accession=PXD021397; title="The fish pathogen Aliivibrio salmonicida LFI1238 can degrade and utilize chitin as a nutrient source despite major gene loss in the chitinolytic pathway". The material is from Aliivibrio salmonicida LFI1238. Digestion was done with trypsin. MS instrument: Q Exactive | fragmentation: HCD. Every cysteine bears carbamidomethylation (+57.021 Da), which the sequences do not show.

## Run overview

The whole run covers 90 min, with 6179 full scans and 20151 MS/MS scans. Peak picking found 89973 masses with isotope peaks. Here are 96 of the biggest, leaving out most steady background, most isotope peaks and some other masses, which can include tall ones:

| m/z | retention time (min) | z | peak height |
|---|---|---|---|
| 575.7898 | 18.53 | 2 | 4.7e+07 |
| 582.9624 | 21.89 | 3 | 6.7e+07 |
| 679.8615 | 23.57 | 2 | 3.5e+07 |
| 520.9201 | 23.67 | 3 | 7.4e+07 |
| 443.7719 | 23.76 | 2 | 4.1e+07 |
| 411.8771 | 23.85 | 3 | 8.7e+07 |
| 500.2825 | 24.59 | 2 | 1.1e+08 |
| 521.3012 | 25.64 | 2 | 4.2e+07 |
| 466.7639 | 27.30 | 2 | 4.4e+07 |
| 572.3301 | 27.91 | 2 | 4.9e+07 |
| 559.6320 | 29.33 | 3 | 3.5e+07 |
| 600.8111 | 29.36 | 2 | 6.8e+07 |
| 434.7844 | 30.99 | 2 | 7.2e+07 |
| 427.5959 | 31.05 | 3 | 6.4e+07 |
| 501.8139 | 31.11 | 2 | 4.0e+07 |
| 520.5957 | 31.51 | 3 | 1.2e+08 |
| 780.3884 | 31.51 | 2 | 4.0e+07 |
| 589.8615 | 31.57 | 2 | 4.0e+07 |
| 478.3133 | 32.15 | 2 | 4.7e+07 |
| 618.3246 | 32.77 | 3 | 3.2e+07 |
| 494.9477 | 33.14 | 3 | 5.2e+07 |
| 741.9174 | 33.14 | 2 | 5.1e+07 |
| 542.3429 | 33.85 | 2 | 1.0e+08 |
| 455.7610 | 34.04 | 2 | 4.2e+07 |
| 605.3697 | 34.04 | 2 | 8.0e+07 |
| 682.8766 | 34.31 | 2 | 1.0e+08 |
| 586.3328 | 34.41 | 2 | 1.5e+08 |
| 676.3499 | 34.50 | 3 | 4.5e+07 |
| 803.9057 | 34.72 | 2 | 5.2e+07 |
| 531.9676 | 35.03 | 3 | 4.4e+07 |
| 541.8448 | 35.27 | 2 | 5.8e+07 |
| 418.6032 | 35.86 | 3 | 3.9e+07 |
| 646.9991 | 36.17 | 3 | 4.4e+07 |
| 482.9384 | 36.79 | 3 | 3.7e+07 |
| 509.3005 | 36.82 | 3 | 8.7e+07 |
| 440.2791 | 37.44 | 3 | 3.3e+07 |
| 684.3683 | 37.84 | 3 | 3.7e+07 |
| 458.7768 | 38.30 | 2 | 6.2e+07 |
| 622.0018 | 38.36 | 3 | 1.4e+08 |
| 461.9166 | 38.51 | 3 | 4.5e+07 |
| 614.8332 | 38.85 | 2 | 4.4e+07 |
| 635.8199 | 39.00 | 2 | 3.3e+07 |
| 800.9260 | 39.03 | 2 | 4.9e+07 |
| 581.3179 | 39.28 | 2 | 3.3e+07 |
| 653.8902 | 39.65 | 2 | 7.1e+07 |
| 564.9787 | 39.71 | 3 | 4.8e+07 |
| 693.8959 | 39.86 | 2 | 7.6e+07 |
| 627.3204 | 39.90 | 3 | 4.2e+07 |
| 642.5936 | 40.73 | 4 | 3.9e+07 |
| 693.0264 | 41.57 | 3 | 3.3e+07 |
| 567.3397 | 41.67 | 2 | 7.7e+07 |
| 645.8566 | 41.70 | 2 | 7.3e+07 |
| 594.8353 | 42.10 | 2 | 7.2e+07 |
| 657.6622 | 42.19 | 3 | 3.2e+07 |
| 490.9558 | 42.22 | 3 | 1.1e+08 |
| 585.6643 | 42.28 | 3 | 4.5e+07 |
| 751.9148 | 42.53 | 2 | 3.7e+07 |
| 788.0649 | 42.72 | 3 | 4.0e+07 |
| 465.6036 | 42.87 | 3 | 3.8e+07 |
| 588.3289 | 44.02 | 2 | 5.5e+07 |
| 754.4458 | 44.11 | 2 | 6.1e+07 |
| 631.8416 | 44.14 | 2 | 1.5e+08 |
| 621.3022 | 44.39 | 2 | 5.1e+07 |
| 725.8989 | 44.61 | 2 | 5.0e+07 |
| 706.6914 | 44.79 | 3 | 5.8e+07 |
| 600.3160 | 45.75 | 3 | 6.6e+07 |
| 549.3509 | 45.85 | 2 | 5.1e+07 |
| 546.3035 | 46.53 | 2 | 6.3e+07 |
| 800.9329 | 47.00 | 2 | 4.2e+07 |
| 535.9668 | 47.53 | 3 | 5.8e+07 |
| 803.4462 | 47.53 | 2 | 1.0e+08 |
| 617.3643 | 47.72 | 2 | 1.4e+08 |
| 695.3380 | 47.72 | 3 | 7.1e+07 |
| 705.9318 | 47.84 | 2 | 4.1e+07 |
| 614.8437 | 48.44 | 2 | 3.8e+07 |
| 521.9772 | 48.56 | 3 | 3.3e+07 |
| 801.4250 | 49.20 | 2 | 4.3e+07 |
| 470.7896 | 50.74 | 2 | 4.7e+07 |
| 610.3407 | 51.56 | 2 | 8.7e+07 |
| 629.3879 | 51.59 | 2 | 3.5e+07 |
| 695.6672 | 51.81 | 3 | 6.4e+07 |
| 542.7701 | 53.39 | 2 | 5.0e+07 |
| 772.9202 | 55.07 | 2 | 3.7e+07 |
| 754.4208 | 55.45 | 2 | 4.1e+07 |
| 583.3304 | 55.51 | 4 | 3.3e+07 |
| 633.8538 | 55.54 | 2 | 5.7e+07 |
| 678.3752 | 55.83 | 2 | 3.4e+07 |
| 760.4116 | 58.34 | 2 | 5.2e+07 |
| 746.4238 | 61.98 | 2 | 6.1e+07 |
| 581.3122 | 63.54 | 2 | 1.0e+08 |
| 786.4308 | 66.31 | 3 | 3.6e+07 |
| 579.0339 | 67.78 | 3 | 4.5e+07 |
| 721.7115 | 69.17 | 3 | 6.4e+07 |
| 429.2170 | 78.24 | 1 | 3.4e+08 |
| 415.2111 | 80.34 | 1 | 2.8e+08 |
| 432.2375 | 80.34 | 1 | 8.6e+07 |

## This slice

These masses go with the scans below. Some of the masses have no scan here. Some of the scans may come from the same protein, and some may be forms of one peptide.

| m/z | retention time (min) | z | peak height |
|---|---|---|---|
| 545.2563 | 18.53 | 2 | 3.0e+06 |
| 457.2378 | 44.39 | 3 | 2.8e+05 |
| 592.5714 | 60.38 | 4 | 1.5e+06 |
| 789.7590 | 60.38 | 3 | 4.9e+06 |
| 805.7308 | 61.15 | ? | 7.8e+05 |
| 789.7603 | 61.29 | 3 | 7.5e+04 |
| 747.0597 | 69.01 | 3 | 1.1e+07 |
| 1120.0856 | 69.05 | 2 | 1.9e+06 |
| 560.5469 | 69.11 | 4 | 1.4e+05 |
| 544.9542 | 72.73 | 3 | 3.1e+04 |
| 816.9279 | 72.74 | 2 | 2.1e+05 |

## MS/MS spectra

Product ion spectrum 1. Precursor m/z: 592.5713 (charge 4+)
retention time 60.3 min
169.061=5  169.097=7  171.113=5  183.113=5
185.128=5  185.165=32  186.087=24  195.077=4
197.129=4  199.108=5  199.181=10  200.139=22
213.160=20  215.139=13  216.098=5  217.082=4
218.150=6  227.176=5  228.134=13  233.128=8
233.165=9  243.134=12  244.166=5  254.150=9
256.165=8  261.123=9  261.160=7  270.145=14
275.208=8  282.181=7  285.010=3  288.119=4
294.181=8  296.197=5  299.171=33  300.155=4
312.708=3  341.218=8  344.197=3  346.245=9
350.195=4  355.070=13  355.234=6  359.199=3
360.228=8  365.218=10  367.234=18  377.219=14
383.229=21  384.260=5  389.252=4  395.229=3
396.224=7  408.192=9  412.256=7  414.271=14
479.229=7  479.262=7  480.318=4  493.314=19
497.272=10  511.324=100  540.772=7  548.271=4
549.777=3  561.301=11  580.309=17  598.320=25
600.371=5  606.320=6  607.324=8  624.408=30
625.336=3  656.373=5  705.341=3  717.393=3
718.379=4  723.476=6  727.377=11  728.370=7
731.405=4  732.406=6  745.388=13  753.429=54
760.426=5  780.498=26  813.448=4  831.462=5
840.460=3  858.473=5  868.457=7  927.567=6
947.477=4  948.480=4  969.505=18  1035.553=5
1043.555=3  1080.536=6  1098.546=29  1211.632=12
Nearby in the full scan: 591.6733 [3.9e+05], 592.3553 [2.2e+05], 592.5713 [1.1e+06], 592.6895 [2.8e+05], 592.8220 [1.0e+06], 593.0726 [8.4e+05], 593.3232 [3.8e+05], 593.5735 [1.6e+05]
Peak labels:
mz,ion
275.208,y2 +KK
346.245,y3 +A
493.314,y4 +F
656.373,y5 +Y
753.429,y6 +P
377.219,y6^2
868.457,y7 +D
969.505,y8 +T
1098.546,y9 +E
549.777,y9^2
1211.632,y10 +I
606.320,y10^2
199.108,b2 +TP
270.145,b3 +A
383.229,b4 +I
497.272,b5 +N
598.320,b6 +T
745.388,b7 +F
858.473,b8 +I
1043.555,b10 +AN
1080.536,y9-H2O
540.772,y9-H2O^2
365.218,b4-H2O
479.262,b5-H2O
580.309,b6-H2O
727.377,b7-H2O
840.460,b8-H2O
171.113,a2
355.234,a4
717.393,a7
282.181,internal-PAI
299.171,internal-AIN
341.218,internal-NLI
396.224,internal-PAIN
408.192,internal-PYF
412.256,internal-IANL
479.229,internal-PYFA
607.324,internal-PYFAK
Proposed sequence: TPAINTFIANLIETDPYFAKK
Estimated confidence: 0.99
Next best: n/a

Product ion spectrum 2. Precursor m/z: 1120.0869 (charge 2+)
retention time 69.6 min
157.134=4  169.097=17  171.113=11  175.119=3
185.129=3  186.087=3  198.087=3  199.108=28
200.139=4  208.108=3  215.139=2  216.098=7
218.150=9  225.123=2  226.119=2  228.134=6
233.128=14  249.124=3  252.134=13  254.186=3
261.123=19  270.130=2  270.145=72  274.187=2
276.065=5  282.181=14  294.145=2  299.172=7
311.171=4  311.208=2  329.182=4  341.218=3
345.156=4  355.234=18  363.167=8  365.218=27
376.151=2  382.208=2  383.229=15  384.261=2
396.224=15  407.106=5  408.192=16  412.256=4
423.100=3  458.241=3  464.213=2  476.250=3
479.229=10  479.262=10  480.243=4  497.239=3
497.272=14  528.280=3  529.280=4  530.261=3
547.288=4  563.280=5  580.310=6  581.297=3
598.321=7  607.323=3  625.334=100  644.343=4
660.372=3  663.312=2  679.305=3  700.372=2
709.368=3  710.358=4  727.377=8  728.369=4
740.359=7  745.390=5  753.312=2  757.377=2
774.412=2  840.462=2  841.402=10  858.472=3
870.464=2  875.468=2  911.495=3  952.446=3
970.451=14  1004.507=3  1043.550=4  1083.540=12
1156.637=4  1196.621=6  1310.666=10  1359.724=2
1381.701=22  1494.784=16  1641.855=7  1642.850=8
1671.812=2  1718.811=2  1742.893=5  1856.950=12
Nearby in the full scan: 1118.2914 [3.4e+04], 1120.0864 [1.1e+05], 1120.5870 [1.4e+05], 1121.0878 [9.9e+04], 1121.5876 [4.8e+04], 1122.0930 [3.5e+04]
Against scan 1, the neutral mass is about 128.10 Da lighter. Shared peaks include that scan's b2, b3, b4, b5, b6, b7, b8 and b10. Shifted by that mass: that scan's y3 to 218.150 (y2 here), y4 to 365.218 (y3 here), y5 to 528.280 (y4 here), y6 to 625.334 (y5 here), y7 to 740.359 (y6 here).
Peak labels:
mz,ion
218.150,y2 +AK
365.218,y3 +F
528.280,y4 +Y
625.334,y5 +P
740.359,y6 +D
841.402,y7 +T
970.451,y8 +E
1083.540,y9 +I
1196.621,y10 +L
1310.666,y11 +N
1381.701,y12 +A
1494.784,y13 +I
1641.855,y14 +F
1742.893,y15 +T
1856.950,y16 +N
199.108,b2 +TP
270.145,b3 +A
383.229,b4 +I
497.272,b5 +N
598.321,b6 +T
745.390,b7 +F
858.472,b8 +I
1043.550,b10 +AN
1156.637,b11 +L
200.139,y2-H2O
952.446,y8-H2O
252.134,b3-H2O
479.262,b5-H2O
480.243,b5-NH3
580.310,b6-H2O
581.297,b6-NH3
727.377,b7-H2O
840.462,b8-H2O
911.495,b9-H2O
171.113,a2
355.234,a4
157.134,internal-AI-CO
169.097,internal-PA
185.129,internal-AI
186.087,internal-AN
198.087,internal-NT-H2O
216.098,internal-NT
228.134,internal-IN
233.128,internal-PY-CO
249.124,internal-TF
261.123,internal-PY
282.181,internal-PAI
299.172,internal-AIN
311.171,internal-INT-H2O
329.182,internal-INT
341.218,internal-NLI
345.156,internal-NTF-H2O
363.167,internal-NTF
376.151,internal-DPY
396.224,internal-PAIN
408.192,internal-PYF
412.256,internal-IANL
476.250,internal-INTF
479.229,internal-PYFA
644.343,internal-PAINTF
1642.850,y14 M+1
Proposed sequence: TPAINTFIANLIETDPYFAK
Estimated confidence: 0.99
Next best: n/a

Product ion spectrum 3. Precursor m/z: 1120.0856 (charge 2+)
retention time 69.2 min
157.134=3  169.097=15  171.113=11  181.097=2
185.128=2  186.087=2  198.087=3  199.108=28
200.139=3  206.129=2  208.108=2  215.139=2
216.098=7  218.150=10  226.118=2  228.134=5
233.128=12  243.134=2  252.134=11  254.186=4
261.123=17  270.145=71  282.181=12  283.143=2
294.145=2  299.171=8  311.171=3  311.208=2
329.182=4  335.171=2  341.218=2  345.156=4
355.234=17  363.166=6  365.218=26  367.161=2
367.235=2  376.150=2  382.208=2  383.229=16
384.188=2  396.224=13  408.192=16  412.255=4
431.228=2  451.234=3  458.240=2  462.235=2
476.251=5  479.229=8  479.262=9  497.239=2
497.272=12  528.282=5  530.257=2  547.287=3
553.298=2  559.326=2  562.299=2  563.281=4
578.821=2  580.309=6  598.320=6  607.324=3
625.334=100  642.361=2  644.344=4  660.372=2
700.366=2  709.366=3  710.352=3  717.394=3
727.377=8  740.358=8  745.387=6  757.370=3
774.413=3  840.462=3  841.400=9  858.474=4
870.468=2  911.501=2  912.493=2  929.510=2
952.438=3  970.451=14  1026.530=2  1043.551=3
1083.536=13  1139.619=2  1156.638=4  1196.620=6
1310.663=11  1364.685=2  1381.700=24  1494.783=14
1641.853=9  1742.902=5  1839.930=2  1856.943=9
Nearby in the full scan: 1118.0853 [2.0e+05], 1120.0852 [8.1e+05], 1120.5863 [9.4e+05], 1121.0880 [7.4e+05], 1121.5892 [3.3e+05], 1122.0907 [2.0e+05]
The same precursor as scan 2 and at about the same time. The peaks in common include scan 2's y9, y10, y11, y12, y13, y14, y15 and y16.
Peak labels:
mz,ion
218.150,y2 +AK
365.218,y3 +F
528.282,y4 +Y
625.334,y5 +P
740.358,y6 +D
970.451,y8 +ET
1083.536,y9 +I
1196.620,y10 +L
1310.663,y11 +N
1381.700,y12 +A
1494.783,y13 +I
1641.853,y14 +F
1742.902,y15 +T
1856.943,y16 +N
199.108,b2 +TP
270.145,b3 +A
383.229,b4 +I
497.272,b5 +N
598.320,b6 +T
745.387,b7 +F
858.474,b8 +I
929.510,b9 +A
1043.551,b10 +N
1156.638,b11 +L
200.139,y2-H2O
952.438,y8-H2O
1364.685,y12-NH3
1839.930,y16-NH3
181.097,b2-H2O
252.134,b3-H2O
479.262,b5-H2O
580.309,b6-H2O
727.377,b7-H2O
840.462,b8-H2O
911.501,b9-H2O
1026.530,b10-NH3
1139.619,b11-NH3
171.113,a2
355.234,a4
717.394,a7
157.134,internal-AI-CO
169.097,internal-PA
185.128,internal-AI
186.087,internal-AN
198.087,internal-NT-H2O
215.139,internal-IE-CO
216.098,internal-NT
228.134,internal-IN
233.128,internal-PY-CO
243.134,internal-IE
261.123,internal-PY
282.181,internal-PAI
299.171,internal-AIN
311.171,internal-INT-H2O
329.182,internal-INT
341.218,internal-NLI
345.156,internal-NTF-H2O
363.166,internal-NTF
376.150,internal-DPY
396.224,internal-PAIN
408.192,internal-PYF
412.255,internal-IANL
476.251,internal-INTF
479.229,internal-PYFA
644.344,internal-PAINTF
Proposed sequence: TPAINTFIANLIETDPYFAK
Estimated confidence: 0.99
Next best: n/a

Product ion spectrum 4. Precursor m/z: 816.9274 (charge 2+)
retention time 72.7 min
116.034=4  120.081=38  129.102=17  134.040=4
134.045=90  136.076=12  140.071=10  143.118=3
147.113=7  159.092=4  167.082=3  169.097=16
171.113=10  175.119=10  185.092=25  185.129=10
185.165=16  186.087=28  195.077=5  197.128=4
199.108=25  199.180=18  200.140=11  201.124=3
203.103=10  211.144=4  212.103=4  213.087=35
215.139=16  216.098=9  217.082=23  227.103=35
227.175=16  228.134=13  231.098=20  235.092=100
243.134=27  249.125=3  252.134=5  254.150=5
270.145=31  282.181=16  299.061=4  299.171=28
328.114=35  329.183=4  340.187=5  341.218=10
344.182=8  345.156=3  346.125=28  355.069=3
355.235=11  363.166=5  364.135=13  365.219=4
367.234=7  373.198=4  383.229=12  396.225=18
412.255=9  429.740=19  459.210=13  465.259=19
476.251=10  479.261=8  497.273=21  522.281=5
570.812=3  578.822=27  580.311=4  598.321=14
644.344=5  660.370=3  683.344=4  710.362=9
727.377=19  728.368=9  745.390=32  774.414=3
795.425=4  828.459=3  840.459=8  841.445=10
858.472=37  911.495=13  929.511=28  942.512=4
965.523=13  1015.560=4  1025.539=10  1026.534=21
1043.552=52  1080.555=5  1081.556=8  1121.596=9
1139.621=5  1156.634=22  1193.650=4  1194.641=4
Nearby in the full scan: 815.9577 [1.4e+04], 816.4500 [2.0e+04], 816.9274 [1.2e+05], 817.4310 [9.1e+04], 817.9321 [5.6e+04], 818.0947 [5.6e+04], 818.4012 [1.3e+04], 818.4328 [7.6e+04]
Compared with scan 3, this peptide measures about 606.32 Da lighter. The peaks in common include scan 3's b4, b5, b6, b7, b8, b9, b10 and b11. Shifted by that mass: that scan's y6 to 134.045 (y1 here), y8 to 364.135 (y3 here).
Peak labels:
mz,ion
134.045,y1 +D
235.092,y2 +T
364.135,y3 +E
199.108,b2 +TP
270.145,b3 +A
383.229,b4 +I
497.273,b5 +N
598.321,b6 +T
745.390,b7 +F
858.472,b8 +I
929.511,b9 +A
1043.552,b10 +N
1156.634,b11 +L
116.034,y1-H2O
217.082,y2-H2O
346.125,y3-H2O
459.210,y4-H2O
252.134,b3-H2O
365.219,b4-H2O
479.261,b5-H2O
580.311,b6-H2O
727.377,b7-H2O
728.368,b7-NH3
840.459,b8-H2O
841.445,b8-NH3
911.495,b9-H2O
1025.539,b10-H2O
1026.534,b10-NH3
171.113,a2
355.235,a4
1015.560,a10
169.097,internal-PA
185.129,internal-AI
186.087,internal-AN
199.180,internal-LI-CO
200.140,internal-IN-CO
203.103,internal-ET-CO
213.087,internal-ET-H2O
215.139,internal-IE-CO
216.098,internal-NT
227.175,internal-LI
228.134,internal-IN
231.098,internal-ET
243.134,internal-IE
249.125,internal-TF
282.181,internal-PAI
299.171,internal-AIN
329.183,internal-INT
341.218,internal-NLI
344.182,internal-IET
345.156,internal-NTF-H2O
363.166,internal-NTF
396.225,internal-PAIN
412.255,internal-IANL
476.251,internal-INTF
644.344,internal-PAINTF
120.081,Imm-F
Proposed sequence: TPAINTFIANLIETD
Estimated confidence: 0.99
Next best: n/a

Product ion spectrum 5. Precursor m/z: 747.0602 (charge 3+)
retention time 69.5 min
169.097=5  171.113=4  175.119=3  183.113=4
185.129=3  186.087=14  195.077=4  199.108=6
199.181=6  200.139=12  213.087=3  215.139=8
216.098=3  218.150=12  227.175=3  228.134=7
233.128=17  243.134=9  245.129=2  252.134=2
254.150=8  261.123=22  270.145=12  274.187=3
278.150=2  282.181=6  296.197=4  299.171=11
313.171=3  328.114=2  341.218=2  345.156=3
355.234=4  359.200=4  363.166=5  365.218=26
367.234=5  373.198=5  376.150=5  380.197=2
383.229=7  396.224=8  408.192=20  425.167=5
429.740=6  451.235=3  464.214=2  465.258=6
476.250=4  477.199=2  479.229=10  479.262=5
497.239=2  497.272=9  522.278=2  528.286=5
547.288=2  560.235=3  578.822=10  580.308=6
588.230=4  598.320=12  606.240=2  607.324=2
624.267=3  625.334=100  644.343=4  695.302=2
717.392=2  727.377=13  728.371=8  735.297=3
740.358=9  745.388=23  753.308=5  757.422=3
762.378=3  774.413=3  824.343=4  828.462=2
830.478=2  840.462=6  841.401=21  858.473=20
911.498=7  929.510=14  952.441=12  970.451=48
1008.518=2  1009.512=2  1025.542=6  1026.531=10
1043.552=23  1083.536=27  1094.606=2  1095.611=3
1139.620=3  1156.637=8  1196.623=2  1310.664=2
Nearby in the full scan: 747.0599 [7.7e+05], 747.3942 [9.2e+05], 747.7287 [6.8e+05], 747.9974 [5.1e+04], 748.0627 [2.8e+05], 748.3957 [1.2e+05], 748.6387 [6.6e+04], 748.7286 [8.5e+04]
Same neutral mass as scan 2, at another charge and at about the same time. Recurring here: that scan's y4, y5, y6, y7, y8, y9, y10 and y11.
Peak labels:
mz,ion
218.150,y2 +AK
365.218,y3 +F
183.113,y3^2
528.286,y4 +Y
625.334,y5 +P
313.171,y5^2
740.358,y6 +D
841.401,y7 +T
970.451,y8 +E
1083.536,y9 +I
1196.623,y10 +L
1310.664,y11 +N
199.108,b2 +TP
270.145,b3 +A
383.229,b4 +I
497.272,b5 +N
598.320,b6 +T
745.388,b7 +F
858.473,b8 +I
929.510,b9 +A
1043.552,b10 +N
1156.637,b11 +L
200.139,y2-H2O
952.441,y8-H2O
252.134,b3-H2O
479.262,b5-H2O
580.308,b6-H2O
727.377,b7-H2O
840.462,b8-H2O
911.498,b9-H2O
1025.542,b10-H2O
1026.531,b10-NH3
1139.620,b11-NH3
171.113,a2
355.234,a4
717.392,a7
830.478,a8
169.097,internal-PA
185.129,internal-AI
186.087,internal-AN
199.181,internal-LI-CO
213.087,internal-DP
215.139,internal-IE-CO
216.098,internal-NT
227.175,internal-LI
228.134,internal-IN
233.128,internal-PY-CO
243.134,internal-IE
261.123,internal-PY
282.181,internal-PAI
299.171,internal-AIN
341.218,internal-NLI
345.156,internal-NTF-H2O
363.166,internal-NTF
376.150,internal-DPY
396.224,internal-PAIN
408.192,internal-PYF
476.250,internal-INTF
477.199,internal-TDPY
479.229,internal-PYFA
644.343,internal-PAINTF
Proposed sequence: TPAINTFIANLIETDPYFAK
Estimated confidence: 0.95
Next best: n/a

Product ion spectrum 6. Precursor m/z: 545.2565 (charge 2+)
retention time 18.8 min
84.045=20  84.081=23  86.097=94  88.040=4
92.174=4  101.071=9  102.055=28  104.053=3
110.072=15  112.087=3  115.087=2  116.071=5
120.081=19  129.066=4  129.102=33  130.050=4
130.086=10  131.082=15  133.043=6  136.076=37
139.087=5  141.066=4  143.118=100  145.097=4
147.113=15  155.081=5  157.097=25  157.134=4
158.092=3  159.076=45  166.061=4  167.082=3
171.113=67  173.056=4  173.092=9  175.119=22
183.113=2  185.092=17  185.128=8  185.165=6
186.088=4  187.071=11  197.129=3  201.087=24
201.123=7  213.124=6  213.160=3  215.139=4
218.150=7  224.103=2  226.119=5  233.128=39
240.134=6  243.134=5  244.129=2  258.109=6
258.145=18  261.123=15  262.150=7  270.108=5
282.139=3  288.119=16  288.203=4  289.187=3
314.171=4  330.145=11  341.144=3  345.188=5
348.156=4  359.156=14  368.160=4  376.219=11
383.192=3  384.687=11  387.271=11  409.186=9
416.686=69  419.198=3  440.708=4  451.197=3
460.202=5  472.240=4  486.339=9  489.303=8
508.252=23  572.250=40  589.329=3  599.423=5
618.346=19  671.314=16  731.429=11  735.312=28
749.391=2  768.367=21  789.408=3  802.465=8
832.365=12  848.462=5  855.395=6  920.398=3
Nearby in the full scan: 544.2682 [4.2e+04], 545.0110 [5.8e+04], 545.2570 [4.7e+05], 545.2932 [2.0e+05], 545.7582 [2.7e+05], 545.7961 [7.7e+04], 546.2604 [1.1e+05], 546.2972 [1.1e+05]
Peak labels:
mz,ion
175.119,y1 +R
262.150,y2 +S
409.186,y3 +M(+15.99)
572.250,y4 +Y
735.312,y5 +Y
368.160,y5^2
832.365,y6 +P
416.686,y6^2
460.202,y7^2 +S
171.113,b2 +GL
258.145,b3 +S
158.092,y1-NH3
345.188,y3-CH4SO
508.252,y4-CH4SO
671.314,y5-CH4SO
359.156,y5-H2O^2
768.367,y6-CH4SO
384.687,y6-CH4SO^2
855.395,y7-CH4SO
451.197,y7-H2O^2
240.134,b3-H2O
143.118,a2
157.097,internal-SP-CO
167.082,internal-SP-H2O
183.113,internal-LS-H2O
185.092,internal-SP
201.123,internal-LS
233.128,internal-PY-CO
261.123,internal-PY
330.145,internal-SPY-H2O
348.156,internal-SPY
86.097,Imm-L/I
104.053,Imm-M
112.087,Imm-R-NH3
136.076,Imm-Y
Proposed sequence: GLSPYYM(+15.99)SR
Estimated confidence: 0.99
Next best: n/a
Probably mixed in: TGEAIEISAAK [z=2] - y1 147.113, b2 159.076, y2 218.150, b3 288.119, y3 289.187, y4 376.219, b5 472.240, y5 489.303, y6 618.346, y7 731.429, y8 802.465

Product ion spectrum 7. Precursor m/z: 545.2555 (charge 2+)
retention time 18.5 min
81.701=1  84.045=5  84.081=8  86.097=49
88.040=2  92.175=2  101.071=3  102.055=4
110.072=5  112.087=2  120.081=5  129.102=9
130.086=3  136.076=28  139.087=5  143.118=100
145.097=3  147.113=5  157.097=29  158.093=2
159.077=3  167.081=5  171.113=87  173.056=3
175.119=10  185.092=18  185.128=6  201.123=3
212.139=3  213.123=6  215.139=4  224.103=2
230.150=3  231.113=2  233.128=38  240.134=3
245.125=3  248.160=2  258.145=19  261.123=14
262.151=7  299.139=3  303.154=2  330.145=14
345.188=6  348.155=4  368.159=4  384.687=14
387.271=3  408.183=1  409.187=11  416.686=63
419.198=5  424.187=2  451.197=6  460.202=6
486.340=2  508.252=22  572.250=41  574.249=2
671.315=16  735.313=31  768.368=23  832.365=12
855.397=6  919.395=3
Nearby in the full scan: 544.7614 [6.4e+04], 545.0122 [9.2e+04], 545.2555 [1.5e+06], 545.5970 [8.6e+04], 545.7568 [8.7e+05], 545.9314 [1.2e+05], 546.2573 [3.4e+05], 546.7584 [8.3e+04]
The same precursor as scan 6 and at about the same time. Recurring here: that scan's y2, y3, y4, y5, y5^2, y6, y6^2 and y7^2.
Peak labels:
mz,ion
175.119,y1 +R
262.151,y2 +S
409.187,y3 +M(+15.99)
572.250,y4 +Y
735.313,y5 +Y
368.159,y5^2
832.365,y6 +P
416.686,y6^2
919.395,y7 +S
460.202,y7^2
171.113,b2 +GL
258.145,b3 +S
158.093,y1-NH3
245.125,y2-NH3
345.188,y3-CH4SO
508.252,y4-CH4SO
671.315,y5-CH4SO
768.368,y6-CH4SO
384.687,y6-CH4SO^2
855.397,y7-CH4SO
451.197,y7-H2O^2
240.134,b3-H2O
143.118,a2
230.150,a3
157.097,internal-SP-CO
167.081,internal-SP-H2O
185.092,internal-SP
201.123,internal-LS
233.128,internal-PY-CO
261.123,internal-PY
330.145,internal-SPY-H2O
348.155,internal-SPY
424.187,internal-PYY
86.097,Imm-L/I
112.087,Imm-R-NH3
136.076,Imm-Y
Proposed sequence: GLSPYYM(+15.99)SR
Estimated confidence: 0.99
Next best: n/a

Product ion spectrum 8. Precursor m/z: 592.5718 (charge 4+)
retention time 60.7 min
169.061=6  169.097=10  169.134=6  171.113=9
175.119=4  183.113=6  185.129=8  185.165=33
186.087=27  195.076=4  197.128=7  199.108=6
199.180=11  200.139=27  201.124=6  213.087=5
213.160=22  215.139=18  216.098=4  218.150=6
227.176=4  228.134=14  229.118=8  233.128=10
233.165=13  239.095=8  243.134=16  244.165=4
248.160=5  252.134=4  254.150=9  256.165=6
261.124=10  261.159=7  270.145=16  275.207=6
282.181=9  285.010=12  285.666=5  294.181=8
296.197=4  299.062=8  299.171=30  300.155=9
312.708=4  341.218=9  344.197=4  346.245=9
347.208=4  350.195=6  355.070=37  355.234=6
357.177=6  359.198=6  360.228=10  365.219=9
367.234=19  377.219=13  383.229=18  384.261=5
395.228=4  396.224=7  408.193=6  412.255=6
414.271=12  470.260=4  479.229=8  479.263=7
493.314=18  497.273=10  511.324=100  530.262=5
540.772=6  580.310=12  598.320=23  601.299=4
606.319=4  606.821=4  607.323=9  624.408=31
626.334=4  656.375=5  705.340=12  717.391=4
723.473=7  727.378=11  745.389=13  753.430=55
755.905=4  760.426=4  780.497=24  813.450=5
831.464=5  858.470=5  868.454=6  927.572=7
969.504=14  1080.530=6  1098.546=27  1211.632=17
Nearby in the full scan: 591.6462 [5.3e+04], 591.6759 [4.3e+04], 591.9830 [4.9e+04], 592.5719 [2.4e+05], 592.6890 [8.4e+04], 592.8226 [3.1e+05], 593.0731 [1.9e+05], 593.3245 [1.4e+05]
The same precursor as scan 1 and at about the same time. Shared peaks include that scan's y5, y6, y6^2, y7, y8, y9, y10 and y10^2.
Peak labels:
mz,ion
275.207,y2 +KK
346.245,y3 +A
493.314,y4 +F
656.375,y5 +Y
753.430,y6 +P
377.219,y6^2
868.454,y7 +D
969.504,y8 +T
1098.546,y9 +E
1211.632,y10 +I
606.319,y10^2
199.108,b2 +TP
270.145,b3 +A
383.229,b4 +I
497.273,b5 +N
598.320,b6 +T
745.389,b7 +F
858.470,b8 +I
1080.530,y9-H2O
540.772,y9-H2O^2
252.134,b3-H2O
365.219,b4-H2O
479.263,b5-H2O
580.310,b6-H2O
727.378,b7-H2O
171.113,a2
355.234,a4
717.391,a7
282.181,internal-PAI
299.171,internal-AIN
341.218,internal-NLI
347.208,internal-FAK
396.224,internal-PAIN
408.193,internal-PYF
412.255,internal-IANL
470.260,internal-NLIE
479.229,internal-PYFA
607.323,internal-PYFAK
606.821,y10^2 M+1
Proposed sequence: TPAINTFIANLIETDPYFAKK
Estimated confidence: 0.99
Next best: n/a

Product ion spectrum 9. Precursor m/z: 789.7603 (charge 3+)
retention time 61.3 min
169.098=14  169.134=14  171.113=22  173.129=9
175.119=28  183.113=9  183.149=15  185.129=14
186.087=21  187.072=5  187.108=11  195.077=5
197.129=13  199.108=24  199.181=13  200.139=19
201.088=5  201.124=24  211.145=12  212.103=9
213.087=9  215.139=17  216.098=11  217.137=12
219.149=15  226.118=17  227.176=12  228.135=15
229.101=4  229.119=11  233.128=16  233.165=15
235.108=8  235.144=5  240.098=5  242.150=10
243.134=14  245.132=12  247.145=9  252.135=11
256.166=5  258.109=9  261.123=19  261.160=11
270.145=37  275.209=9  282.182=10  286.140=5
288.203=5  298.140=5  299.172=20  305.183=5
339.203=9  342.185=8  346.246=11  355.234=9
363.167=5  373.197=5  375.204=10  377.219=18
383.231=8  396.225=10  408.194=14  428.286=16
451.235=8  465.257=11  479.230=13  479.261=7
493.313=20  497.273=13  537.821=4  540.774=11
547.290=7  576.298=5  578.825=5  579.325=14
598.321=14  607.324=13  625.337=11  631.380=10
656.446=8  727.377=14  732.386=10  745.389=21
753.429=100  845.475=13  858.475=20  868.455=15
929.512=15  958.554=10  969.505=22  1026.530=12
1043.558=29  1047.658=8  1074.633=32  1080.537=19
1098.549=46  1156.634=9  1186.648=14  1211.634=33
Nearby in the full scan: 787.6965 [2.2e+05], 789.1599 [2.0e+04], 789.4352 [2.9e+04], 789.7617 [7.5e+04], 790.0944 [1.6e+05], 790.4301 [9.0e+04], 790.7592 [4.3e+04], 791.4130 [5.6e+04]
Same neutral mass as scan 8, in a different charge state. Recurring here: scan 8's y3, y4, y6, y6^2, y7, y8, y9 and y10.
Peak labels:
mz,ion
275.209,y2 +KK
346.246,y3 +A
493.313,y4 +F
753.429,y6 +PY
377.219,y6^2
868.455,y7 +D
969.505,y8 +T
1098.549,y9 +E
1211.634,y10 +I
199.108,b2 +TP
270.145,b3 +A
383.231,b4 +I
497.273,b5 +N
598.321,b6 +T
745.389,b7 +F
858.475,b8 +I
929.512,b9 +A
1043.558,b10 +N
1156.634,b11 +L
1080.537,y9-H2O
540.774,y9-H2O^2
252.135,b3-H2O
479.261,b5-H2O
727.377,b7-H2O
1026.530,b10-NH3
171.113,a2
242.150,a3
355.234,a4
169.098,internal-PA
185.129,internal-AI
186.087,internal-AN
199.181,internal-LI-CO
200.139,internal-AK
213.087,internal-DP
215.139,internal-IE-CO
216.098,internal-NT
227.176,internal-LI
228.135,internal-IN
233.128,internal-PY-CO
233.165,internal-FI-CO
243.134,internal-IE
261.123,internal-PY
261.160,internal-FI
282.182,internal-PAI
299.172,internal-AIN
363.167,internal-NTF
396.225,internal-PAIN
408.194,internal-PYF
479.230,internal-PYFA
607.324,internal-PYFAK
Proposed sequence: TPAINTFIANLIETDPYFAKK
Estimated confidence: 0.90
Next best: PTAINTFIANLIETDPYFAKK (0.10)
The order of two neighbouring residues is in doubt.

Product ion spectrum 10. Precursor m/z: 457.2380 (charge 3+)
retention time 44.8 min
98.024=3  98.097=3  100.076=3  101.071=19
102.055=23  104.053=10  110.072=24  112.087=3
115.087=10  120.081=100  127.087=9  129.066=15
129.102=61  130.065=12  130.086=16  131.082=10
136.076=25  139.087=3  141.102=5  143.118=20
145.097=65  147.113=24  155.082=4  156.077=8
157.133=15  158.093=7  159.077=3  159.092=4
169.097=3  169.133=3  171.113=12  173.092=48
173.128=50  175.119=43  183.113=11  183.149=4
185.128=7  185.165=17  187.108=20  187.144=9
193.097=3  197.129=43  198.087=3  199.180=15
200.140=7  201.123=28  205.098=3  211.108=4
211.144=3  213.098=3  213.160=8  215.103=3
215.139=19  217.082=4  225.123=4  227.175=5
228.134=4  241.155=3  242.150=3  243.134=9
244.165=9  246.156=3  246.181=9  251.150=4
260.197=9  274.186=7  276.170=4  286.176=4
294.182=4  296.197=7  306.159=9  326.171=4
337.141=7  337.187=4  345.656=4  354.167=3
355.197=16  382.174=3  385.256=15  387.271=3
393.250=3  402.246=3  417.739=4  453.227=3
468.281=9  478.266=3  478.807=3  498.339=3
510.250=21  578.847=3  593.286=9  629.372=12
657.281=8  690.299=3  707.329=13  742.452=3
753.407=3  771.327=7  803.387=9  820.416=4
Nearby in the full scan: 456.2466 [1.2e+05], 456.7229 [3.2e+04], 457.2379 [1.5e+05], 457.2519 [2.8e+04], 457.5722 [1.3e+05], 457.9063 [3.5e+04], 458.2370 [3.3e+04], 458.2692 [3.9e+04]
Peak labels:
mz,ion
175.119,y1 +R
306.159,y2 +M
453.227,y3 +F
510.250,y4 +G
657.281,y5 +M(+15.99)
771.327,y6 +N
173.092,b2 +TA
286.176,b3 +L
158.093,y1-NH3
593.286,y5-CH4SO
707.329,y6-CH4SO
820.416,y7-CH4SO
155.082,b2-H2O
355.197,b4-H2O
468.281,b5-H2O
145.097,a2
104.053,Imm-M
112.087,Imm-R-NH3
120.081,Imm-F
Proposed sequence: TALSILNM(+15.99)GFMR
Estimated confidence: 0.99
Next best: n/a

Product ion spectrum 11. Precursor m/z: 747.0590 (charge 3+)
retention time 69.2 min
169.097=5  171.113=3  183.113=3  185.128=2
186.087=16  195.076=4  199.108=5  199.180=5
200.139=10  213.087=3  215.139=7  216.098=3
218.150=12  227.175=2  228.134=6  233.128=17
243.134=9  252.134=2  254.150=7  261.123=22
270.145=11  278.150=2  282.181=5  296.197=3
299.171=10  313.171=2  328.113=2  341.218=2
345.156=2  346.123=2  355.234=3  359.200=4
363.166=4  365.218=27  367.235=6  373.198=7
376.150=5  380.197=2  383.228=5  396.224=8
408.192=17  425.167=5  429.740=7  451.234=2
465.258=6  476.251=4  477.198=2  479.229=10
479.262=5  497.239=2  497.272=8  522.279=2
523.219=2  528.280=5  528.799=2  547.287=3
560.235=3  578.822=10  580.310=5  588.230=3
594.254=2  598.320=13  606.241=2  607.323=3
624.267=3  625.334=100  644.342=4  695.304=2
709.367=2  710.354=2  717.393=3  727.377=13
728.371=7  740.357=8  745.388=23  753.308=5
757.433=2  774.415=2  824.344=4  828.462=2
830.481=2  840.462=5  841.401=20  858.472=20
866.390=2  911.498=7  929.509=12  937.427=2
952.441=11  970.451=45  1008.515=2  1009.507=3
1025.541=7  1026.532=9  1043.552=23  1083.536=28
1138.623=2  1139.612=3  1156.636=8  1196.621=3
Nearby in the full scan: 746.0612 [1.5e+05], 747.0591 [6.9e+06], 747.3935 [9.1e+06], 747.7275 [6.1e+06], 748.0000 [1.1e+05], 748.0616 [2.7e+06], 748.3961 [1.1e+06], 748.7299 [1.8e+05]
Same neutral mass as scan 3, at another charge and at about the same time. Shared peaks include scan 3's y2, y3, y4, y5, y6, y8, y9 and y10.
Peak labels:
mz,ion
218.150,y2 +AK
365.218,y3 +F
183.113,y3^2
528.280,y4 +Y
625.334,y5 +P
313.171,y5^2
740.357,y6 +D
841.401,y7 +T
970.451,y8 +E
1083.536,y9 +I
1196.621,y10 +L
199.108,b2 +TP
270.145,b3 +A
383.228,b4 +I
497.272,b5 +N
598.320,b6 +T
745.388,b7 +F
858.472,b8 +I
929.509,b9 +A
1043.552,b10 +N
1156.636,b11 +L
200.139,y2-H2O
952.441,y8-H2O
252.134,b3-H2O
479.262,b5-H2O
580.310,b6-H2O
727.377,b7-H2O
840.462,b8-H2O
911.498,b9-H2O
1025.541,b10-H2O
1026.532,b10-NH3
1138.623,b11-H2O
1139.612,b11-NH3
171.113,a2
355.234,a4
717.393,a7
830.481,a8
169.097,internal-PA
185.128,internal-AI
186.087,internal-AN
199.180,internal-LI-CO
213.087,internal-DP
215.139,internal-IE-CO
216.098,internal-NT
227.175,internal-LI
228.134,internal-IN
233.128,internal-PY-CO
243.134,internal-IE
261.123,internal-PY
282.181,internal-PAI
299.171,internal-AIN
328.113,internal-ETD-H2O
341.218,internal-NLI
345.156,internal-NTF-H2O
346.123,internal-ETD
363.166,internal-NTF
376.150,internal-DPY
396.224,internal-PAIN
408.192,internal-PYF
476.251,internal-INTF
477.198,internal-TDPY
479.229,internal-PYFA
523.219,internal-DPYF
644.342,internal-PAINTF
Proposed sequence: TPAINTFIANLIETDPYFAK
Estimated confidence: 0.95
Next best: n/a

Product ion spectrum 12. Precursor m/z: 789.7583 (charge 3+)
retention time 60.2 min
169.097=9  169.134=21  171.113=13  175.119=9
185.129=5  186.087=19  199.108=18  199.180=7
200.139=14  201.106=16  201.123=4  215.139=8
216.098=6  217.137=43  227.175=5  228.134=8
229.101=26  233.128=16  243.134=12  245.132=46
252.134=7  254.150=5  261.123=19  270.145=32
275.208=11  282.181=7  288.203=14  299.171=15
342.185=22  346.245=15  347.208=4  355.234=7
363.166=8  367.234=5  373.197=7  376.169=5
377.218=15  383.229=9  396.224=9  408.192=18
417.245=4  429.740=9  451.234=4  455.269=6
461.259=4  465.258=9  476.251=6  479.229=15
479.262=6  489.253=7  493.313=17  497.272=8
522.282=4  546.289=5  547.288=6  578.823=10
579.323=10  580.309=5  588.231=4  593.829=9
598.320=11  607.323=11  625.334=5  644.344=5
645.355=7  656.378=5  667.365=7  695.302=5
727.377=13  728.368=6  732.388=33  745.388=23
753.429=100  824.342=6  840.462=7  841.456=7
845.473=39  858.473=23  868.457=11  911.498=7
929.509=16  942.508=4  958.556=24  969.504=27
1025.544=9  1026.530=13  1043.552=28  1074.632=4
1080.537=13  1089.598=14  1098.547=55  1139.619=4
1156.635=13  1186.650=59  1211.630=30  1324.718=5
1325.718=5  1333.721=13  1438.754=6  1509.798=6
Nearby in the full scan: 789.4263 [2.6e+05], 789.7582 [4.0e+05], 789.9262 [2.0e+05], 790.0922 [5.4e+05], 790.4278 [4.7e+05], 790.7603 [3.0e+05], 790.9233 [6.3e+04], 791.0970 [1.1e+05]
The same neutral mass as scan 1, at another charge and at about the same time. Recurring here: that scan's y4, y5, y6, y6^2, y7, y8, y9 and y10.
Peak labels:
mz,ion
275.208,y2 +KK
346.245,y3 +A
493.313,y4 +F
656.378,y5 +Y
753.429,y6 +P
377.218,y6^2
868.457,y7 +D
969.504,y8 +T
1098.547,y9 +E
1211.630,y10 +I
1324.718,y11 +L
1438.754,y12 +N
1509.798,y13 +A
199.108,b2 +TP
270.145,b3 +A
383.229,b4 +I
497.272,b5 +N
598.320,b6 +T
745.388,b7 +F
858.473,b8 +I
929.509,b9 +A
1043.552,b10 +N
1156.635,b11 +L
476.251,y8-H2O^2
1080.537,y9-H2O
252.134,b3-H2O
479.262,b5-H2O
580.309,b6-H2O
727.377,b7-H2O
728.368,b7-NH3
840.462,b8-H2O
911.498,b9-H2O
1025.544,b10-H2O
1026.530,b10-NH3
1139.619,b11-NH3
171.113,a2
355.234,a4
169.097,internal-PA
185.129,internal-AI
186.087,internal-AN
199.180,internal-LI-CO
200.139,internal-AK
215.139,internal-IE-CO
216.098,internal-NT
227.175,internal-LI
228.134,internal-IN
233.128,internal-PY-CO
243.134,internal-IE
261.123,internal-PY
282.181,internal-PAI
299.171,internal-AIN
347.208,internal-FAK
363.166,internal-NTF
396.224,internal-PAIN
408.192,internal-PYF
479.229,internal-PYFA
607.323,internal-PYFAK
644.344,internal-PAINTF
1325.718,y11 M+1
Proposed sequence: TPAINTFIANLIETDPYFAKK
Estimated confidence: 0.80
Next best: PTAINTFIANLIETDPYFAKK (0.20)
The order of two neighbouring residues is in doubt.
Probably mixed in: IMFPMIISVEEIR [z=2] - y1 175.119, b2 245.132, y2 288.203, y3 417.245, b4 489.253, y4 546.289, y5 645.355, y6 732.388, y7 845.473, y8 958.556, y9 1089.598, y10 1186.650, y11 1333.721

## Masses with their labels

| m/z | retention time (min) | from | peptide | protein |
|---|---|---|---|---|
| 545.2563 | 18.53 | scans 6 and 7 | GLSPYYM(+15.99)SR | bibC |
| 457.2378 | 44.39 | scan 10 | TALSILNM(+15.99)GFMR | bibC |
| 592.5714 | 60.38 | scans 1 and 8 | TPAINTFIANLIETDPYFAKK | bibC |
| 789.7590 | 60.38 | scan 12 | TPAINTFIANLIETDPYFAKK (uncertain) | bibC, if the peptide is right |
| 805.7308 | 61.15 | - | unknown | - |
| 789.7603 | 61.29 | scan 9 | TPAINTFIANLIETDPYFAKK | bibC |
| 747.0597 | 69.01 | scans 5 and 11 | TPAINTFIANLIETDPYFAK | bibC |
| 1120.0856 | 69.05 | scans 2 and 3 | TPAINTFIANLIETDPYFAK | bibC |
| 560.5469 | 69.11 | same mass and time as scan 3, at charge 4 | TPAINTFIANLIETDPYFAK | bibC |
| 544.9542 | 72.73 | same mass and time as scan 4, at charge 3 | TPAINTFIANLIETD | bibC |
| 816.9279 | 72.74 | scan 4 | TPAINTFIANLIETD | bibC |

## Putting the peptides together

- Scans 1, 2, 3, 4, 5, 6, 7, 8, 9, 10 and 11: 5 peptides of Bisucaberin biosynthesis protein C (bibC, B6EP94). These scans cover residues 505-546 of its 819 residues. Scan 12 may belong here too.